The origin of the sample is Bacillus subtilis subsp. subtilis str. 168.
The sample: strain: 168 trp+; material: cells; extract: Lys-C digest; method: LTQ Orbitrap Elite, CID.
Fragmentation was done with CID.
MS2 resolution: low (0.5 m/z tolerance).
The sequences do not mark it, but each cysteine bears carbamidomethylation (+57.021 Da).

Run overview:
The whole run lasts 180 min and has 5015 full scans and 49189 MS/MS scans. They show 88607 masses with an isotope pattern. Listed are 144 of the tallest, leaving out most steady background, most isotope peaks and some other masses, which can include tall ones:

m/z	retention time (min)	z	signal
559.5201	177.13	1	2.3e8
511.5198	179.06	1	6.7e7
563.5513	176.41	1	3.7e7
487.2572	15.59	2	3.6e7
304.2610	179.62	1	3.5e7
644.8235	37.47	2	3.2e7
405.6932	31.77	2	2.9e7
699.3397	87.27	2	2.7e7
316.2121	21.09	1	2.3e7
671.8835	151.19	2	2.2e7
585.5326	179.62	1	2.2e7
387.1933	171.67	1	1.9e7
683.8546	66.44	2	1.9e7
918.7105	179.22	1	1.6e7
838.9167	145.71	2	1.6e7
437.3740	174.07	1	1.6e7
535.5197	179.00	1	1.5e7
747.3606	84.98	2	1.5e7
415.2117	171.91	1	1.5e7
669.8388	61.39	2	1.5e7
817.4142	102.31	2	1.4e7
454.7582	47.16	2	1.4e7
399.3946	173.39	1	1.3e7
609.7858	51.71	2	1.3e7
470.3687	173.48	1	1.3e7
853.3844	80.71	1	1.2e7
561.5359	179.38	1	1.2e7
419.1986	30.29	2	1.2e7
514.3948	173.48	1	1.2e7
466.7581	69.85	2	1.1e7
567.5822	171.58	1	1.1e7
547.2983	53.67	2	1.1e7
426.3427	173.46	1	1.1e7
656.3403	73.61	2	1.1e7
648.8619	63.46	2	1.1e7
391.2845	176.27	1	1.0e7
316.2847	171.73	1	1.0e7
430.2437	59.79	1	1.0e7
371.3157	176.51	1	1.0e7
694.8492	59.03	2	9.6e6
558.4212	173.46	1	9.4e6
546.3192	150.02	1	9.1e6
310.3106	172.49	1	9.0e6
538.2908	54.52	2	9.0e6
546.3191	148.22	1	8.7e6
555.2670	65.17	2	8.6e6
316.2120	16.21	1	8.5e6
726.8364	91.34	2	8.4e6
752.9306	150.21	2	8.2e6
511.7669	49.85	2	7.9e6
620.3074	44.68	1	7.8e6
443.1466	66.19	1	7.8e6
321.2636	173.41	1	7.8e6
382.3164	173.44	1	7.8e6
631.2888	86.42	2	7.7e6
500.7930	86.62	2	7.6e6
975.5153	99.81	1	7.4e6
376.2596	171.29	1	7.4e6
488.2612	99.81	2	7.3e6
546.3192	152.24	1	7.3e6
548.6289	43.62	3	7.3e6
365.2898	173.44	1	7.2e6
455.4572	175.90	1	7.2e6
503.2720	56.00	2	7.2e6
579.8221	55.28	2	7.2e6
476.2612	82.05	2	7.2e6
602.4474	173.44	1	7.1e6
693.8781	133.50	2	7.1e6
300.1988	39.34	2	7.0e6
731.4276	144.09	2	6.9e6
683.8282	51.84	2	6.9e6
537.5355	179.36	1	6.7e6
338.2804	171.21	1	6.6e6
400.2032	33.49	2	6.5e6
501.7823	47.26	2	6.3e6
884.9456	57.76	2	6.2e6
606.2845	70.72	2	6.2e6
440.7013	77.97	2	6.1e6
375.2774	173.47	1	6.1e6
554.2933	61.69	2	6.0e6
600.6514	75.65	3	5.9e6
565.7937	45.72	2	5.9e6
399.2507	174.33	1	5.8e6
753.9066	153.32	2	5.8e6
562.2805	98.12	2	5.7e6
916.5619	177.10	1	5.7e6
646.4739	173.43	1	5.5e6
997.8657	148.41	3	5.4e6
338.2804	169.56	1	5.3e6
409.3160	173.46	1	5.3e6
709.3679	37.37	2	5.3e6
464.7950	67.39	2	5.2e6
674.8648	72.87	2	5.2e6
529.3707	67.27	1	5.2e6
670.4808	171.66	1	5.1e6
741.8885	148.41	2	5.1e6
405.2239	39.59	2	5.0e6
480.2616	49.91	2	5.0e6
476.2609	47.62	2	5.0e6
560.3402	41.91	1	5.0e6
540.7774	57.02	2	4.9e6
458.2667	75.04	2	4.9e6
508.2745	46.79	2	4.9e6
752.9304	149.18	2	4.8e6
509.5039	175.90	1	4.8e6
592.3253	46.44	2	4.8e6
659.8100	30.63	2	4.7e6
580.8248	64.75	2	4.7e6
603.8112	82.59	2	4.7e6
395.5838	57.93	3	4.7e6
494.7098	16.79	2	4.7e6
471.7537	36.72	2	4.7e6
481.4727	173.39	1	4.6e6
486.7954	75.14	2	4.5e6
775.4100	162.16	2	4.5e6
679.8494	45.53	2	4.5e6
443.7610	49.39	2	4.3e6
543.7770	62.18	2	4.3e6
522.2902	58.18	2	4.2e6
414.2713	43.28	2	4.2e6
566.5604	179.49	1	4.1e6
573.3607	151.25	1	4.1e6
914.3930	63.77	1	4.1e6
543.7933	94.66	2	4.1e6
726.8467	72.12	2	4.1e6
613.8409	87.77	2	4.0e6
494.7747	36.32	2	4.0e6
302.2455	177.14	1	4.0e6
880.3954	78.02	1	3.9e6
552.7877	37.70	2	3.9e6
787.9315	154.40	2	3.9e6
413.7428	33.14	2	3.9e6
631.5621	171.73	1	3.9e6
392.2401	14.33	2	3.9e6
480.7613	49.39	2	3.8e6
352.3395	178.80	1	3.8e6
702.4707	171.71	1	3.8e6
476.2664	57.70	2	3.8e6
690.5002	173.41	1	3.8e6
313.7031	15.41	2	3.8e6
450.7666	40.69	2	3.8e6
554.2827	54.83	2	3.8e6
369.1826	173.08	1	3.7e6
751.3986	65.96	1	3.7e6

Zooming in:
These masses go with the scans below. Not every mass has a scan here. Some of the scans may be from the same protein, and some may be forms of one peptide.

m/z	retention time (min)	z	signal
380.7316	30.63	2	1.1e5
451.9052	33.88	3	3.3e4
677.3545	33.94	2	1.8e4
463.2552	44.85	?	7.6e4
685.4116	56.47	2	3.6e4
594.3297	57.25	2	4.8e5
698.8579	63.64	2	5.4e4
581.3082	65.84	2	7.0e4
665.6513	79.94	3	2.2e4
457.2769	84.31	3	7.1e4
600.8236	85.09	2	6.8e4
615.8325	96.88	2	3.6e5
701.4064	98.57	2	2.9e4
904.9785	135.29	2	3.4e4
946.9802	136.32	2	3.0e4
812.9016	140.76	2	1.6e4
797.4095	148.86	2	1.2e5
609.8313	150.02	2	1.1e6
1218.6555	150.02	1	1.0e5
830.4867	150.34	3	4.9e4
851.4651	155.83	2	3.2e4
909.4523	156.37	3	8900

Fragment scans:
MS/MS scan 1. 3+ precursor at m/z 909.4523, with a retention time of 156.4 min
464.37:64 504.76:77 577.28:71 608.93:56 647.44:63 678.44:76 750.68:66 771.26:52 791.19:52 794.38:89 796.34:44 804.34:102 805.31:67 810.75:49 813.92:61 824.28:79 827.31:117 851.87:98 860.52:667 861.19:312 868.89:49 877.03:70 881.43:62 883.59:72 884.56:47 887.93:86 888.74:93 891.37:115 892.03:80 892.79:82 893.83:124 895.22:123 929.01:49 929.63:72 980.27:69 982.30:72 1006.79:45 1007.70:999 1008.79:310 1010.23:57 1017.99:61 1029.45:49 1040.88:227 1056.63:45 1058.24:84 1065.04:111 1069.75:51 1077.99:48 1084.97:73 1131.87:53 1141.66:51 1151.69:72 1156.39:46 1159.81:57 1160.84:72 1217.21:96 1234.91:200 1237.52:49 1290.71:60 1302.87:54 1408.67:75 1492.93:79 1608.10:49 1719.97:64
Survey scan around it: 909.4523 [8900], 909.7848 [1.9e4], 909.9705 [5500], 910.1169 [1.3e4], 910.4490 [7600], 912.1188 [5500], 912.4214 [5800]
Peptide: [Carbamyl]-LHYEETITEGFENIPDAFLGLFK [likely, 70%]; something else [long shot, 30%]
Source protein: Putative NADP-dependent oxidoreductase YfmJ (yfmJ, O34812), if the peptide is right
Assignments: 464.37 [y4], 804.34 [b13 2+], 860.52 [b14 2+], 892.79 [y8-H2O], 893.83 [y8-NH3], 929.63 [b7], 1006.79 [y18 2+], 1007.70 [y9], 1008.79 [y9 isotope], 1141.66 [b9-H2O], 1159.81 [b9], 1160.84 [b20 2+], 1217.21 [b21 2+ or y21 2+], 1234.91 [y11], 1290.71 [b22 2+], 1719.97 [b14]

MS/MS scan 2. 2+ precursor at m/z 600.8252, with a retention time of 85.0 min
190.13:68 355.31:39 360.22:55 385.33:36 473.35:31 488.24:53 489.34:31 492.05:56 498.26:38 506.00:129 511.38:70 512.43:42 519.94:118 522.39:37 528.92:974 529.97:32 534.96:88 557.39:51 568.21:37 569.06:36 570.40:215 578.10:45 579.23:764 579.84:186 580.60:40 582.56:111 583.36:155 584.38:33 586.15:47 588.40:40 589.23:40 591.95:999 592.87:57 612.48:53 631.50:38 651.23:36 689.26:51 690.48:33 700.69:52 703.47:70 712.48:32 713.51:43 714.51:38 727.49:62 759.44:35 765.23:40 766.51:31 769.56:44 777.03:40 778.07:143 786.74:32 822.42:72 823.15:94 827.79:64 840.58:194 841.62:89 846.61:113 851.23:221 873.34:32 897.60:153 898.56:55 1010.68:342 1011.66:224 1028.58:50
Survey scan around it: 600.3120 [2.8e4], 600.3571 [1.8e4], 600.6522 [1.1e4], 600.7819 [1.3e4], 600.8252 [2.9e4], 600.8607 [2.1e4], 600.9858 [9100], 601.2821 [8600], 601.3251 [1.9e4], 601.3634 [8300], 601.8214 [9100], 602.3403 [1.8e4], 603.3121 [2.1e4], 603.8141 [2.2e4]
Peptide: [Carbamyl]-TPLSQYLAHK [likely, 75%]; something else [long shot, 25%]
Source protein: Putative pyruvate, phosphate dikinase regulatory protein (yqfL, P54470), if the peptide is right
Assignments: 519.94 [y9-H2O 2+], 528.92 [y9 2+], 570.40 [b5], 591.95 [precursor-H2O 2+], 631.50 [y5], 759.44 [y6], 846.61 [y7 or b7]

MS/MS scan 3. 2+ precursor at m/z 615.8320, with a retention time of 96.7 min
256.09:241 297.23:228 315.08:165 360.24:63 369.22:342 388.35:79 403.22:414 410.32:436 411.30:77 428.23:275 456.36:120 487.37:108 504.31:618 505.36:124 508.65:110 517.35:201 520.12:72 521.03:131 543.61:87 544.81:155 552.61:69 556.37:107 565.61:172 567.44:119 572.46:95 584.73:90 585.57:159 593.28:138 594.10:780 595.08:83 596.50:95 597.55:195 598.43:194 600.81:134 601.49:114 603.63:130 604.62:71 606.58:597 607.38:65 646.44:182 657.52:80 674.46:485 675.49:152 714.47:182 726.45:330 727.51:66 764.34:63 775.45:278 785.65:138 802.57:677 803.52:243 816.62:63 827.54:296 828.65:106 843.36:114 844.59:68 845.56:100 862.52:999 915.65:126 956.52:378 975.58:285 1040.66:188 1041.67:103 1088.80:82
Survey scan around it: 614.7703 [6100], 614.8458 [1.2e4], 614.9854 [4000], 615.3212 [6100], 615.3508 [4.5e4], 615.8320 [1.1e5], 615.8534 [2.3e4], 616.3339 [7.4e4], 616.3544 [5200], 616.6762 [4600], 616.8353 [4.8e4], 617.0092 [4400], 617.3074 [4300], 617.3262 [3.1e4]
Peptide: [Carbamyl]-VLISEEEIQK [very likely, 90%]
Source protein: Hypoxanthine-guanine phosphoribosyltransferase (hprT, P37472)
Assignments: 256.09 [b2], 369.22 [b3], 388.35 [y3], 456.36 [b4], 517.35 [y4], 544.81 [y9 2+], 567.44 [b5-H2O], 606.58 [precursor-H2O 2+], 646.44 [y5], 714.47 [b6], 775.45 [y6], 843.36 [b7], 862.52 [y7], 956.52 [b8], 975.58 [y8]

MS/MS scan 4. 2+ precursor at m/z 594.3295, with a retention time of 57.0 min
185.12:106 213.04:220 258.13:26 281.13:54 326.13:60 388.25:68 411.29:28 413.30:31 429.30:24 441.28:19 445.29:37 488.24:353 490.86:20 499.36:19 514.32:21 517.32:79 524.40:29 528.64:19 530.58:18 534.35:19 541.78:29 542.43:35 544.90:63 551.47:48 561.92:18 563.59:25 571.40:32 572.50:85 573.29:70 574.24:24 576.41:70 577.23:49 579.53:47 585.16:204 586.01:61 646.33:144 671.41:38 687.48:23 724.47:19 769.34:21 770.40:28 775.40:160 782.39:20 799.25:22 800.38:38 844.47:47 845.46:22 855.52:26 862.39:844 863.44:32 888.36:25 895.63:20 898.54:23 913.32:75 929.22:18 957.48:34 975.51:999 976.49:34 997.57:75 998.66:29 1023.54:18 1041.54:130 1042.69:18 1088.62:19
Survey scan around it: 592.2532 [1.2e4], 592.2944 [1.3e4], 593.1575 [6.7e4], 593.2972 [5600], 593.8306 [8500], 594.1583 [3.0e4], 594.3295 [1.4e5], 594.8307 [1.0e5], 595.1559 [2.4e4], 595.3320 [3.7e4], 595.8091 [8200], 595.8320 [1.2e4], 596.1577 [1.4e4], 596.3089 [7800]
Against scan 3, this peptide measures about 43.00 Da lighter. The peaks in common include scan 3's y3, y4, y5, y6, y7, y8 and y9 2+. Moved by the same mass: that scan's b2 to 213.04, b3 to 326.13, b4 to 413.30, b6 to 671.41, b7 to 800.38.
Peptide: VLISEEEIQK [near certain, 99%]
Source protein: Hypoxanthine-guanine phosphoribosyltransferase (hprT, P37472)
Assignments: 185.12 [a2], 213.04 [b2], 258.13 [y2-NH3], 326.13 [b3], 388.25 [y3], 413.30 [b4], 488.24 [y8 2+], 514.32 [a5], 517.32 [y4], 524.40 [b5-H2O], 542.43 [b5], 544.90 [y9 2+], 585.16 [precursor-H2O 2+], 646.33 [y5], 671.41 [b6], 775.40 [y6], 782.39 [b7-H2O], 800.38 [b7], 844.47 [y7-H2O], 862.39 [y7], 863.44 [y7 isotope], 957.48 [y8-H2O], 975.51 [y8], 976.49 [y8 isotope], 1023.54 [b9-H2O], 1041.54 [b9], 1042.69 [b9 isotope]

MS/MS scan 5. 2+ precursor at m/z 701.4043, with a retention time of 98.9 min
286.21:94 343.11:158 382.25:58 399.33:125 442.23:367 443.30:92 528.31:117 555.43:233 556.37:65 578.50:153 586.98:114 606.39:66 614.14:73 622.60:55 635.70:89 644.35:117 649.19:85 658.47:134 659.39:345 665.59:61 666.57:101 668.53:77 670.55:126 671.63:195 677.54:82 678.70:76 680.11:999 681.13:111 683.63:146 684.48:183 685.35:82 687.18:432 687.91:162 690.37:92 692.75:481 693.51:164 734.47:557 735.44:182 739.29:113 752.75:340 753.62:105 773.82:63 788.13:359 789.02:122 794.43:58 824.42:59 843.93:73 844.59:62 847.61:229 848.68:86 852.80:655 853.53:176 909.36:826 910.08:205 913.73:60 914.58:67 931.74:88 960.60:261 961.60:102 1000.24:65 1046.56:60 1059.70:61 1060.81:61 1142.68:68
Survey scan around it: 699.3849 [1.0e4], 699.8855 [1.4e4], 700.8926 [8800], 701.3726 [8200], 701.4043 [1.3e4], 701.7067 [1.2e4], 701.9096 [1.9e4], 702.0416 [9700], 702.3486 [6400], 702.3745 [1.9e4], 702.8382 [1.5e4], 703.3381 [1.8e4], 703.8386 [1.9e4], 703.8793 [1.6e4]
Peptide: [Carbamyl]-ADIVLIGVSRTSK [very likely, 85%]; something else [long shot, 15%]
Source protein: Putative pyruvate, phosphate dikinase regulatory protein (yqfL, P54470)
Assignments: 343.11 [b3], 442.23 [b4], 443.30 [b4 isotope], 555.43 [b5], 556.37 [b5 isotope], 578.50 [y5], 586.98 [y11 2+], 644.35 [y12 2+], 668.53 [b6], 677.54 [y6], 692.75 [precursor-H2O 2+], 734.47 [y7], 735.44 [y7 isotope], 824.42 [b8], 847.61 [y8], 848.68 [y8 isotope], 960.60 [y9], 961.60 [y9 isotope], 1059.70 [y10]

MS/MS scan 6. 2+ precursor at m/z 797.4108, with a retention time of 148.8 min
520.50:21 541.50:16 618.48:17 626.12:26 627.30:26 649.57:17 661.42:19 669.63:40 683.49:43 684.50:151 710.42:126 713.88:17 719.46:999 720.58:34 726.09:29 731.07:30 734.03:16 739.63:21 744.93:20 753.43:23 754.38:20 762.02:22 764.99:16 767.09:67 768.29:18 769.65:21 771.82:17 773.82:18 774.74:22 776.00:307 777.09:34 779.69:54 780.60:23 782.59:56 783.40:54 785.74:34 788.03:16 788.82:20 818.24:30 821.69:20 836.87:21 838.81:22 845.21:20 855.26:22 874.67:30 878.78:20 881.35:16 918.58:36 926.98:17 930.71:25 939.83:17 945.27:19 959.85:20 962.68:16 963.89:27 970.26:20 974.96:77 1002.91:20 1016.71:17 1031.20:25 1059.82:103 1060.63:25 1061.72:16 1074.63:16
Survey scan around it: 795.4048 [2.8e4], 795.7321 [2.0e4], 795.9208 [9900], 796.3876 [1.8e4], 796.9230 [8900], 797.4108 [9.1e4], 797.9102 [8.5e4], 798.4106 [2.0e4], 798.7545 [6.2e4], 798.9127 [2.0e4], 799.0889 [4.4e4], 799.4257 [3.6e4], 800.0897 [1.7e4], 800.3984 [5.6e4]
Peptide: not identified

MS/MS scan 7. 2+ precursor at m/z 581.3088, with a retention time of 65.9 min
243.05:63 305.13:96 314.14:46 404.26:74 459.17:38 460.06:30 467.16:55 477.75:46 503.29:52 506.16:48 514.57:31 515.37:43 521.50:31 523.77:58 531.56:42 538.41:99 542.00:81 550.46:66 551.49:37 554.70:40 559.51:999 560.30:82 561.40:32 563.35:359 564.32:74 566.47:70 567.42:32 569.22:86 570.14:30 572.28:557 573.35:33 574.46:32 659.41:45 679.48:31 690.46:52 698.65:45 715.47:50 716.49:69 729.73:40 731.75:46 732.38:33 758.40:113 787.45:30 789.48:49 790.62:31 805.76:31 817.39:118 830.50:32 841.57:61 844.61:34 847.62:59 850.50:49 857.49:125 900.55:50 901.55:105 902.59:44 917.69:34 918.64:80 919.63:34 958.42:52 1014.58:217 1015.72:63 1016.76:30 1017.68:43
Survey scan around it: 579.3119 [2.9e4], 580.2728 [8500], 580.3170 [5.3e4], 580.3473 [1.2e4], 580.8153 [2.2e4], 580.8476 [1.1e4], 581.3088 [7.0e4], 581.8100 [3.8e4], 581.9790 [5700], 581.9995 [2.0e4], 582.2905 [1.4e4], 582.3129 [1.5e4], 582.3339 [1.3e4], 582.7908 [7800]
Peptide: [Carbamyl]-TSLNEAVVTGK [very likely, 90%]
Source protein: Acetyl-coenzyme A carboxylase carboxyl transferase subunit beta (accD, C0SP93)
Assignments: 305.13 [y3], 404.26 [y4], 459.17 [b4], 503.29 [y5], 572.28 [precursor-H2O 2+], 659.41 [b6], 758.40 [b7], 817.39 [y8], 857.49 [b8], 958.42 [b9], 1017.68 [y10]

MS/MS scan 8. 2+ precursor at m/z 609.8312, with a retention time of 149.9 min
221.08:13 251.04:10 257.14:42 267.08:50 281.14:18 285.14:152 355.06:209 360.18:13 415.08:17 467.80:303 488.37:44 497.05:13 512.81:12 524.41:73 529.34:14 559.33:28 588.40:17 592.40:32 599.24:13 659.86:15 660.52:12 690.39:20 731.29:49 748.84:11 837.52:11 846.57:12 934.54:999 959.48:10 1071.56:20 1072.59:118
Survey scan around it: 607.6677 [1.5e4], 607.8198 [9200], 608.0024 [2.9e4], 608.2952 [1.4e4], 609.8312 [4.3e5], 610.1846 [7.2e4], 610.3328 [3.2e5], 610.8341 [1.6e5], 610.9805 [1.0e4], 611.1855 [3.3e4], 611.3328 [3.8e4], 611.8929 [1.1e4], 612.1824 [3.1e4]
Peptide: [Carbamyl]-GALPFMADLIK [very likely, 85%]; something else [long shot, 15%]
Source protein: Hypoxanthine-guanine phosphoribosyltransferase (hprT, P37472)
Assignments: 257.14 [a3], 267.08 [b3-H2O], 285.14 [b3], 467.80 [y8 2+], 488.37 [y4], 524.41 [y9 2+], 529.34 [b5], 559.33 [y5], 731.29 [b7], 934.54 [y8], 959.48 [b9], 1072.59 [b10]

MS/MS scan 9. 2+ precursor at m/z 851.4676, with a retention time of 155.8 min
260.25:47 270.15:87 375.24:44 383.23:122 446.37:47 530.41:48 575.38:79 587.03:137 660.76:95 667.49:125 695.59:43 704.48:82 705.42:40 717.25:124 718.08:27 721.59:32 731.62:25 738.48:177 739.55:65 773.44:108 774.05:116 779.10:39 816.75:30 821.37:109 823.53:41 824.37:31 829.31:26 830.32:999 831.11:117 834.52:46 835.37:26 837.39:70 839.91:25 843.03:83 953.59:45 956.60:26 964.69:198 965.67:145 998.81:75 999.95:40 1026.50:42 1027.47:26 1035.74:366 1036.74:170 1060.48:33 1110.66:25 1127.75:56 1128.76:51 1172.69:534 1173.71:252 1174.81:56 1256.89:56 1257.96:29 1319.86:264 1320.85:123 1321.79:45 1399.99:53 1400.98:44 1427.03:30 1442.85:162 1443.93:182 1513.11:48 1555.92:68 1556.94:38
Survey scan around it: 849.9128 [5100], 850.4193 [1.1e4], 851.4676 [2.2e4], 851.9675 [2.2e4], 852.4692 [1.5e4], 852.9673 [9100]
Peptide: [Carbamyl]-LLLFHALFEEADIK [very likely, 85%]; something else [long shot, 15%]
Source protein: Heptaprenyl diphosphate synthase component 1 (hepS, P31112)
Assignments: 260.25 [y2], 270.15 [b2], 375.24 [y3], 383.23 [b3], 446.37 [y4], 530.41 [b4], 575.38 [y5], 587.03 [y10 2+], 660.76 [y11 2+], 667.49 [b5], 704.48 [y6], 705.42 [y6 isotope], 717.25 [y12 2+], 738.48 [b6], 739.55 [b6 isotope], 773.44 [y13 2+], 823.53 [a7], 834.52 [y7-NH3], 835.37 [y7-NH3 isotope], 964.69 [y8], 965.67 [y8 isotope], 998.81 [b8], 999.95 [b8 isotope], 1035.74 [y9], 1036.74 [y9 isotope], 1110.66 [b9-NH3], 1127.75 [b9], 1172.69 [y10], 1173.71 [y10 isotope], 1256.89 [b10], 1257.96 [b10 isotope], 1319.86 [y11], 1320.85 [y11 isotope], 1442.85 [b12], 1443.93 [b12 isotope], 1555.92 [b13], 1556.94 [b13 isotope]

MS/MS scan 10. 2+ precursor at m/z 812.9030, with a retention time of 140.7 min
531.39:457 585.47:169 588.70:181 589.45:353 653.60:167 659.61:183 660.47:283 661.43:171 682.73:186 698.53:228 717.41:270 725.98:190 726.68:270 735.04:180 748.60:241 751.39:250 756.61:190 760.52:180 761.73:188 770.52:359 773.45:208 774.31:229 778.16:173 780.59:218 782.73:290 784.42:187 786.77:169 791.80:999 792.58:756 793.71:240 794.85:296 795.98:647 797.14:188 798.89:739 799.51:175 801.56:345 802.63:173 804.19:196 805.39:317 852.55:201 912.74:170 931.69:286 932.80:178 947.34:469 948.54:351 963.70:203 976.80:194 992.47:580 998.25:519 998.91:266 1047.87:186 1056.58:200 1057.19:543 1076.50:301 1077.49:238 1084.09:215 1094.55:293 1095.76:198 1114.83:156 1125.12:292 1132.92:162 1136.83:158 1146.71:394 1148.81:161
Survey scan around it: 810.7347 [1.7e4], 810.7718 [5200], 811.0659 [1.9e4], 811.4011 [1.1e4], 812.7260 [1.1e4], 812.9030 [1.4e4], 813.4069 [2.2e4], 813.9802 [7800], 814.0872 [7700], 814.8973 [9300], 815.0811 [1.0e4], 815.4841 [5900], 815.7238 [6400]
Peptide: [Carbamyl]-MQDIYGTLANLNTK [very likely, 85%]; something else [long shot, 15%]
Source protein: Heptaprenyl diphosphate synthase component 1 (hepS, P31112)
Assignments: 531.39 [b4], 589.45 [y5], 660.47 [y6], 751.39 [b6], 773.45 [y7], 804.19 [precursor-H2O 2+], 852.55 [b7], 931.69 [y9], 932.80 [y9 isotope], 1094.55 [y10]

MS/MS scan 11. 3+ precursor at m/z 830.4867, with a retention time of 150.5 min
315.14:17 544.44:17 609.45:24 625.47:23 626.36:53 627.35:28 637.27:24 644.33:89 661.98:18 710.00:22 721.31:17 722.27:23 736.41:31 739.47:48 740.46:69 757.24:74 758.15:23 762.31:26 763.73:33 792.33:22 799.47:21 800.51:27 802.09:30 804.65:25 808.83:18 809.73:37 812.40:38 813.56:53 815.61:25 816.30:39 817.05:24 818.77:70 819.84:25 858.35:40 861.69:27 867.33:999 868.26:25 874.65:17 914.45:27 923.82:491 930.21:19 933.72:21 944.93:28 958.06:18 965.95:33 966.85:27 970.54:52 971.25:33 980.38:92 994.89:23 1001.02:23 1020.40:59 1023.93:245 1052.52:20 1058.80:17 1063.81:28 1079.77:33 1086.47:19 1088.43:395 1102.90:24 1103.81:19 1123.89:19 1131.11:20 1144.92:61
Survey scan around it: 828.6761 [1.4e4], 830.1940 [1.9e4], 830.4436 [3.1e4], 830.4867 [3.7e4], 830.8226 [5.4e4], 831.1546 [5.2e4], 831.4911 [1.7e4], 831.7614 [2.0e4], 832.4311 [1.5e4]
Peptide: NSIESLLPLNSPIQNILINRLK [very likely, 90%]
Source protein: Heptaprenyl diphosphate synthase component 1 (hepS, P31112)
Assignments: 315.14 [b3], 644.33 [b6], 867.33 [y15 2+ or b16 2+], 923.82 [y16 2+], 980.38 [y17 2+], 1023.93 [y18 2+], 1088.43 [y19 2+], 1144.92 [y20 2+]

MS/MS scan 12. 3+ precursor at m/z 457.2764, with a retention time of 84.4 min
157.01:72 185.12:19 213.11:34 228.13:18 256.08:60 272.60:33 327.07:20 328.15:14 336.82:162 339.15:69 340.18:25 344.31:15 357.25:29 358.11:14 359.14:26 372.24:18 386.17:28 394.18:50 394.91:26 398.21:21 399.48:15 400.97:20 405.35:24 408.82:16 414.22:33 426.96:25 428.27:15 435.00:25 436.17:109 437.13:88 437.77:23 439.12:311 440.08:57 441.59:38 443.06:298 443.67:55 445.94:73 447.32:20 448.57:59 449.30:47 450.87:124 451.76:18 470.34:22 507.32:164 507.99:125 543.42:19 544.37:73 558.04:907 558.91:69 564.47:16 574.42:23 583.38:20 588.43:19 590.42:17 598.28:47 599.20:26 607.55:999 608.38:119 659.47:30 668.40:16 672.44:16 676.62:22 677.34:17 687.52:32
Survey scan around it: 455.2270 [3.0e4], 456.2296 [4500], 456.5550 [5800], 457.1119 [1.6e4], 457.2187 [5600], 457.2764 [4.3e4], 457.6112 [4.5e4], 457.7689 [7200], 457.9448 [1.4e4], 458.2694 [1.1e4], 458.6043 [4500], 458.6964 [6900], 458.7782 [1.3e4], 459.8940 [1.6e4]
Peptide: [Carbamyl]-IVTLLDKPSGRK [very likely, 85%]; something else [long shot, 15%]
Source protein: Hypoxanthine-guanine phosphoribosyltransferase (hprT, P37472)
Assignments: 157.01 [b1], 256.08 [b2], 336.82 [y6 2+], 339.15 [b3-H2O], 357.25 [b3], 394.18 [y7 2+], 450.87 [y8 2+], 470.34 [b4], 507.32 [y9 2+], 544.37 [y5], 558.04 [y10 2+], 583.38 [b5], 607.55 [y11 2+]

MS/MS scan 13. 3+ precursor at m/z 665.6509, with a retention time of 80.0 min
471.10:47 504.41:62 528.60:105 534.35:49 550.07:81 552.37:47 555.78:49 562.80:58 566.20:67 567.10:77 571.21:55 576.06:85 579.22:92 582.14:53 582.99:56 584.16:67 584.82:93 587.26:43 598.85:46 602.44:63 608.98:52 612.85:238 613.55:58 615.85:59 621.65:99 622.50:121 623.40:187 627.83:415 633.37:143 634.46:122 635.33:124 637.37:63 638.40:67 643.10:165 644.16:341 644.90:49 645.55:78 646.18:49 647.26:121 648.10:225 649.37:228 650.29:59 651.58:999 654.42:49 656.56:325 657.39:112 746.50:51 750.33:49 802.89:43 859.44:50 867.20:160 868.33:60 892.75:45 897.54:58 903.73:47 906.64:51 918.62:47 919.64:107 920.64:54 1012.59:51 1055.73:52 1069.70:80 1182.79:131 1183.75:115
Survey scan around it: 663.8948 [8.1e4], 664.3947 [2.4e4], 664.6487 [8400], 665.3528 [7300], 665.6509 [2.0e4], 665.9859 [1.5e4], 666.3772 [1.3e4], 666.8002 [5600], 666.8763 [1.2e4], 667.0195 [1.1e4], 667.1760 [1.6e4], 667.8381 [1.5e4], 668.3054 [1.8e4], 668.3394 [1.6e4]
Peptide: no peptide assigned

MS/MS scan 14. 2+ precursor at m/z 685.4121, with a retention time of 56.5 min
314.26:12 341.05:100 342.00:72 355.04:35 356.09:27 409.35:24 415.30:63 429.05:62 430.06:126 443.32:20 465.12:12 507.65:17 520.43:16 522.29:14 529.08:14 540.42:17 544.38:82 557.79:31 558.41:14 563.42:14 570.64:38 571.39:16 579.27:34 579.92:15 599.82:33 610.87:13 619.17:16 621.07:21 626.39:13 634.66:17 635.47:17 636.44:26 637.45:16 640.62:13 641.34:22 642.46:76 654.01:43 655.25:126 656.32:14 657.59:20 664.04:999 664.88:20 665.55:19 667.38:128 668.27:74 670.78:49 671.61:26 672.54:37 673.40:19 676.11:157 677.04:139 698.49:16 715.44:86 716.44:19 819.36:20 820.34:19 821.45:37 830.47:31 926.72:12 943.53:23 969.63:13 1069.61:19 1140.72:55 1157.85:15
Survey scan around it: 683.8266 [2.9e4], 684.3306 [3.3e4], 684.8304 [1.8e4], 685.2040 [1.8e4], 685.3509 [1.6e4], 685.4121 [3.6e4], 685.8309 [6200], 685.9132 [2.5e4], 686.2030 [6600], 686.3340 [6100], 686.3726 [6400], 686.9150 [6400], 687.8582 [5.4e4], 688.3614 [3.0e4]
Peptide: IVTLLDK[Carbamyl]PSGRK [very likely, 85%]; something else [long shot, 15%]
Source protein: Hypoxanthine-guanine phosphoribosyltransferase (hprT, P37472)
Assignments: 409.35 [b4-H2O], 430.06 [y4-NH3], 544.38 [y5], 579.27 [y10 2+], 655.25 [b6], 656.32 [b6 isotope], 676.11 [precursor-H2O 2+], 715.44 [y6], 716.44 [y6 isotope], 830.47 [y7], 943.53 [y8], 1140.72 [y10-NH3]

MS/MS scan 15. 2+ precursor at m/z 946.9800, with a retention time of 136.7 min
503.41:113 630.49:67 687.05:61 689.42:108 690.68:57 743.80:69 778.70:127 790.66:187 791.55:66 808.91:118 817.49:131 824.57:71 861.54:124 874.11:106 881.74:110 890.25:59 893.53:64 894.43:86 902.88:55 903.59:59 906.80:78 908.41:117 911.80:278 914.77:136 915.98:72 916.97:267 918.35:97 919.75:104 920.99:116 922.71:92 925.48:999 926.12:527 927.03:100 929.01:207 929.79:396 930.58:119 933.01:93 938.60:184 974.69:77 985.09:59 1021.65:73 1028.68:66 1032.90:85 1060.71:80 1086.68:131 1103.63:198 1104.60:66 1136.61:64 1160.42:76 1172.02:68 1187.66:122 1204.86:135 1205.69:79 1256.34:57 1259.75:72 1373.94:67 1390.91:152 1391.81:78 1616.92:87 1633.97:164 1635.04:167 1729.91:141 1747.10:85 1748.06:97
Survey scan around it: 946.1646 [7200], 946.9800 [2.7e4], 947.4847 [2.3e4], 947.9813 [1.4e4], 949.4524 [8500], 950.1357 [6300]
Peptide: [Carbamyl]-SIFNEARLETWNELK [very likely, 85%]; something else [long shot, 15%]
Source protein: Uncharacterized protein YuaE (yuaE, O32078)
Assignments: 503.41 [y4], 630.49 [y10 2+], 689.42 [y5], 790.66 [y6], 791.55 [y6 isotope], 861.54 [b7], 874.11 [b14 2+], 919.75 [y7], 974.69 [b8], 1032.90 [y8], 1086.68 [b9-NH3], 1103.63 [b9], 1104.60 [b9 isotope], 1187.66 [b10-NH3], 1204.86 [b10], 1205.69 [b10 isotope], 1259.75 [y10], 1373.94 [b11-NH3], 1390.91 [b11], 1391.81 [b11 isotope], 1616.92 [b13-NH3], 1633.97 [b13], 1635.04 [b13 isotope], 1729.91 [b14-NH3], 1747.10 [b14], 1748.06 [b14 isotope]

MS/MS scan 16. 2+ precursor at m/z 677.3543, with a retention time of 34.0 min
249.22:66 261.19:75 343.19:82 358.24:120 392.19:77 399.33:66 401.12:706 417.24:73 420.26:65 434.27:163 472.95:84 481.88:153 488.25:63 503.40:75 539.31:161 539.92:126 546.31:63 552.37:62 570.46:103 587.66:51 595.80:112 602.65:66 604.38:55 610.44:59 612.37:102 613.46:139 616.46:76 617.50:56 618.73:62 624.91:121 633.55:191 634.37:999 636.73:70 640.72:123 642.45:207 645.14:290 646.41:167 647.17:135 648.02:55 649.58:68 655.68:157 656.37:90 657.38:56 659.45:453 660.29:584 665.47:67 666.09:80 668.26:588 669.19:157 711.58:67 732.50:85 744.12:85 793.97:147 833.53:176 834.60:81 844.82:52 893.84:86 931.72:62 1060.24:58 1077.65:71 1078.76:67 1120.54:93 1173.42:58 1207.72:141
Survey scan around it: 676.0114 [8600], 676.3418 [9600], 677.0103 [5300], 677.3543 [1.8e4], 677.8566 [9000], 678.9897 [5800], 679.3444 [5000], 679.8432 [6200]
Peptide: YLDETQTRISK [near certain, 99%]
Source protein: Deoxyuridine 5'-triphosphate nucleotidohydrolase YncF (yncF, O31801)
Assignments: 249.22 [a2], 392.19 [b3], 417.24 [y7 2+], 472.95 [y8-H2O 2+], 481.88 [y8 2+], 503.40 [y4], 539.31 [y9 2+], 668.26 [precursor-H2O 2+], 732.50 [y6], 833.53 [y7], 834.60 [y7 isotope], 1077.65 [y9], 1120.54 [b9], 1207.72 [b10]

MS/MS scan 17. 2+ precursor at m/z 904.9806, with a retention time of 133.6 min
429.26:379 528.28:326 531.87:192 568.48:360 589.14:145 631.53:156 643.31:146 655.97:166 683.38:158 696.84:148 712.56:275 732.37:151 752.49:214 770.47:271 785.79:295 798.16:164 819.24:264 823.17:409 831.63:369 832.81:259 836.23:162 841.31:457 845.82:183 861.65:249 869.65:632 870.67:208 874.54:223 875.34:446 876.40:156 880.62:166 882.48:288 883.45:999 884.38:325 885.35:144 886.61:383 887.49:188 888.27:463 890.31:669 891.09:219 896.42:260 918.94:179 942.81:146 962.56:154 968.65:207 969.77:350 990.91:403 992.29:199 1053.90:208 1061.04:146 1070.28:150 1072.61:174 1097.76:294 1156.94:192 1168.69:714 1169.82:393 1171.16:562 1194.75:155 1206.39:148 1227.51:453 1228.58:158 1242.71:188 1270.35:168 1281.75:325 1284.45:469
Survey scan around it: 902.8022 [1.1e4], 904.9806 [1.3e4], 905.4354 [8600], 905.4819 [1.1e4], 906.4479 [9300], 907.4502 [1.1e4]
Peptide: [Carbamyl]-ALSGGVIAEVVSDGNHLK [very likely, 85%]; something else [long shot, 15%]
Source protein: Putative NADP-dependent oxidoreductase YfmJ (yfmJ, O34812)
Assignments: 429.26 [b5], 528.28 [b6], 568.48 [y5], 683.38 [y6], 712.56 [b8], 752.49 [y7-H2O], 770.47 [y7], 869.65 [y8], 870.67 [y8 isotope], 968.65 [y9], 1097.76 [y10], 1168.69 [y11], 1169.82 [y11 isotope], 1281.75 [y12]

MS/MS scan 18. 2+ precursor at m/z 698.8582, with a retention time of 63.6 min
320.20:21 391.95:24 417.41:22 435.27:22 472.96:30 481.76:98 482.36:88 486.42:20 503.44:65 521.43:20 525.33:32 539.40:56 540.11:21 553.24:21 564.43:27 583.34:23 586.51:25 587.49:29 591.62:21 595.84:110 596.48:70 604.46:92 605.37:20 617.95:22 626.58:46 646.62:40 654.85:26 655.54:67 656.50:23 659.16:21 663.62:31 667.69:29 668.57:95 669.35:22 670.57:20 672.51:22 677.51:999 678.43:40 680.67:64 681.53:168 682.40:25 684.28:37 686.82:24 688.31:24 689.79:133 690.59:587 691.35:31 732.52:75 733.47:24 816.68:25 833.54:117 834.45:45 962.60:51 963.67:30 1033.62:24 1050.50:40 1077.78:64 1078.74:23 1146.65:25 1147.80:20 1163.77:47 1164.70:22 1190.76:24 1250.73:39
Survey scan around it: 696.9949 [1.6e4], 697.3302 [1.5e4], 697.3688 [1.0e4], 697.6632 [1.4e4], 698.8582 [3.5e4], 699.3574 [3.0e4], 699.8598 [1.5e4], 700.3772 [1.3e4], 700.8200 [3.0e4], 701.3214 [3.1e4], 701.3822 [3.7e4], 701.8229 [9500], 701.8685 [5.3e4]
Against scan 16, the neutral mass is about 43.01 Da heavier. Shared peaks include scan 16's y4, y6, y7, y8 2+ and y9 2+. Moved by the same mass: that scan's b3 to 435.27, b9 to 1163.77, b10 to 1250.73.
Peptide: [Carbamyl]-YLDETQTRISK [very likely, 85%]; something else [long shot, 15%]
Source protein: Deoxyuridine 5'-triphosphate nucleotidohydrolase YncF (yncF, O31801)
Assignments: 320.20 [b2], 435.27 [b3], 481.76 [y8 2+], 486.42 [y4-NH3], 503.44 [y4], 539.40 [y9 2+], 564.43 [b4], 586.51 [y5-H2O], 595.84 [y10 2+], 604.46 [y5], 605.37 [y5 isotope], 689.79 [precursor-H2O 2+], 732.52 [y6], 733.47 [y6 isotope], 833.54 [y7], 834.45 [y7 isotope], 962.60 [y8], 963.67 [y8 isotope], 1033.62 [b8-NH3], 1050.50 [b8], 1146.65 [b9-NH3], 1147.80 [b9-NH3 isotope], 1163.77 [b9], 1164.70 [b9 isotope], 1190.76 [y10], 1250.73 [b10]

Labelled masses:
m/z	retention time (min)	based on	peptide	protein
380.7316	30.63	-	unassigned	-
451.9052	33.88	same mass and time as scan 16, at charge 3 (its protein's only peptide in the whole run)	YLDETQTRISK	yncF (rests on one peptide)
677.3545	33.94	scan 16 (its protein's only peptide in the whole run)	YLDETQTRISK	yncF (rests on one peptide)
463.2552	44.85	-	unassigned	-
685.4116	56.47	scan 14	IVTLLDK[Carbamyl]PSGRK	hprT
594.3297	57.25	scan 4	VLISEEEIQK	hprT
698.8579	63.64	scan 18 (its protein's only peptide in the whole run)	[Carbamyl]-YLDETQTRISK	yncF (rests on one peptide)
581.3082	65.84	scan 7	[Carbamyl]-TSLNEAVVTGK	accD
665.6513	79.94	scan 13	unassigned	-
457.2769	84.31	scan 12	[Carbamyl]-IVTLLDKPSGRK	hprT
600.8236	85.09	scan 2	[Carbamyl]-TPLSQYLAHK (uncertain)	yqfL, if the peptide is right
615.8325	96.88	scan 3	[Carbamyl]-VLISEEEIQK	hprT
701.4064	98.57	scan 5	[Carbamyl]-ADIVLIGVSRTSK	yqfL
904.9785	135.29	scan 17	[Carbamyl]-ALSGGVIAEVVSDGNHLK	yfmJ
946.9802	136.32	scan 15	[Carbamyl]-SIFNEARLETWNELK	yuaE
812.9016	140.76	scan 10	[Carbamyl]-MQDIYGTLANLNTK	hepS
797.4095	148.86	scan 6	unassigned	-
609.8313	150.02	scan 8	[Carbamyl]-GALPFMADLIK	hprT
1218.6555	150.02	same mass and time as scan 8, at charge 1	[Carbamyl]-GALPFMADLIK	hprT
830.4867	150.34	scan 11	NSIESLLPLNSPIQNILINRLK	hepS
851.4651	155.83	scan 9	[Carbamyl]-LLLFHALFEEADIK	hepS
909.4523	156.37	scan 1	[Carbamyl]-LHYEETITEGFENIPDAFLGLFK (uncertain)	yfmJ, if the peptide is right

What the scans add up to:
- Scans 3, 4, 8, 12 and 14: 3 peptides of Hypoxanthine-guanine phosphoribosyltransferase (hprT, P37472). These scans cover residues 9-18, 44-54 and 125-136 of its 180 residues.
- Scans 9, 10 and 11: 3 peptides of Heptaprenyl diphosphate synthase component 1 (hepS, P31112). These scans cover residues 1-14, 38-51 and 215-236 of its 251 residues.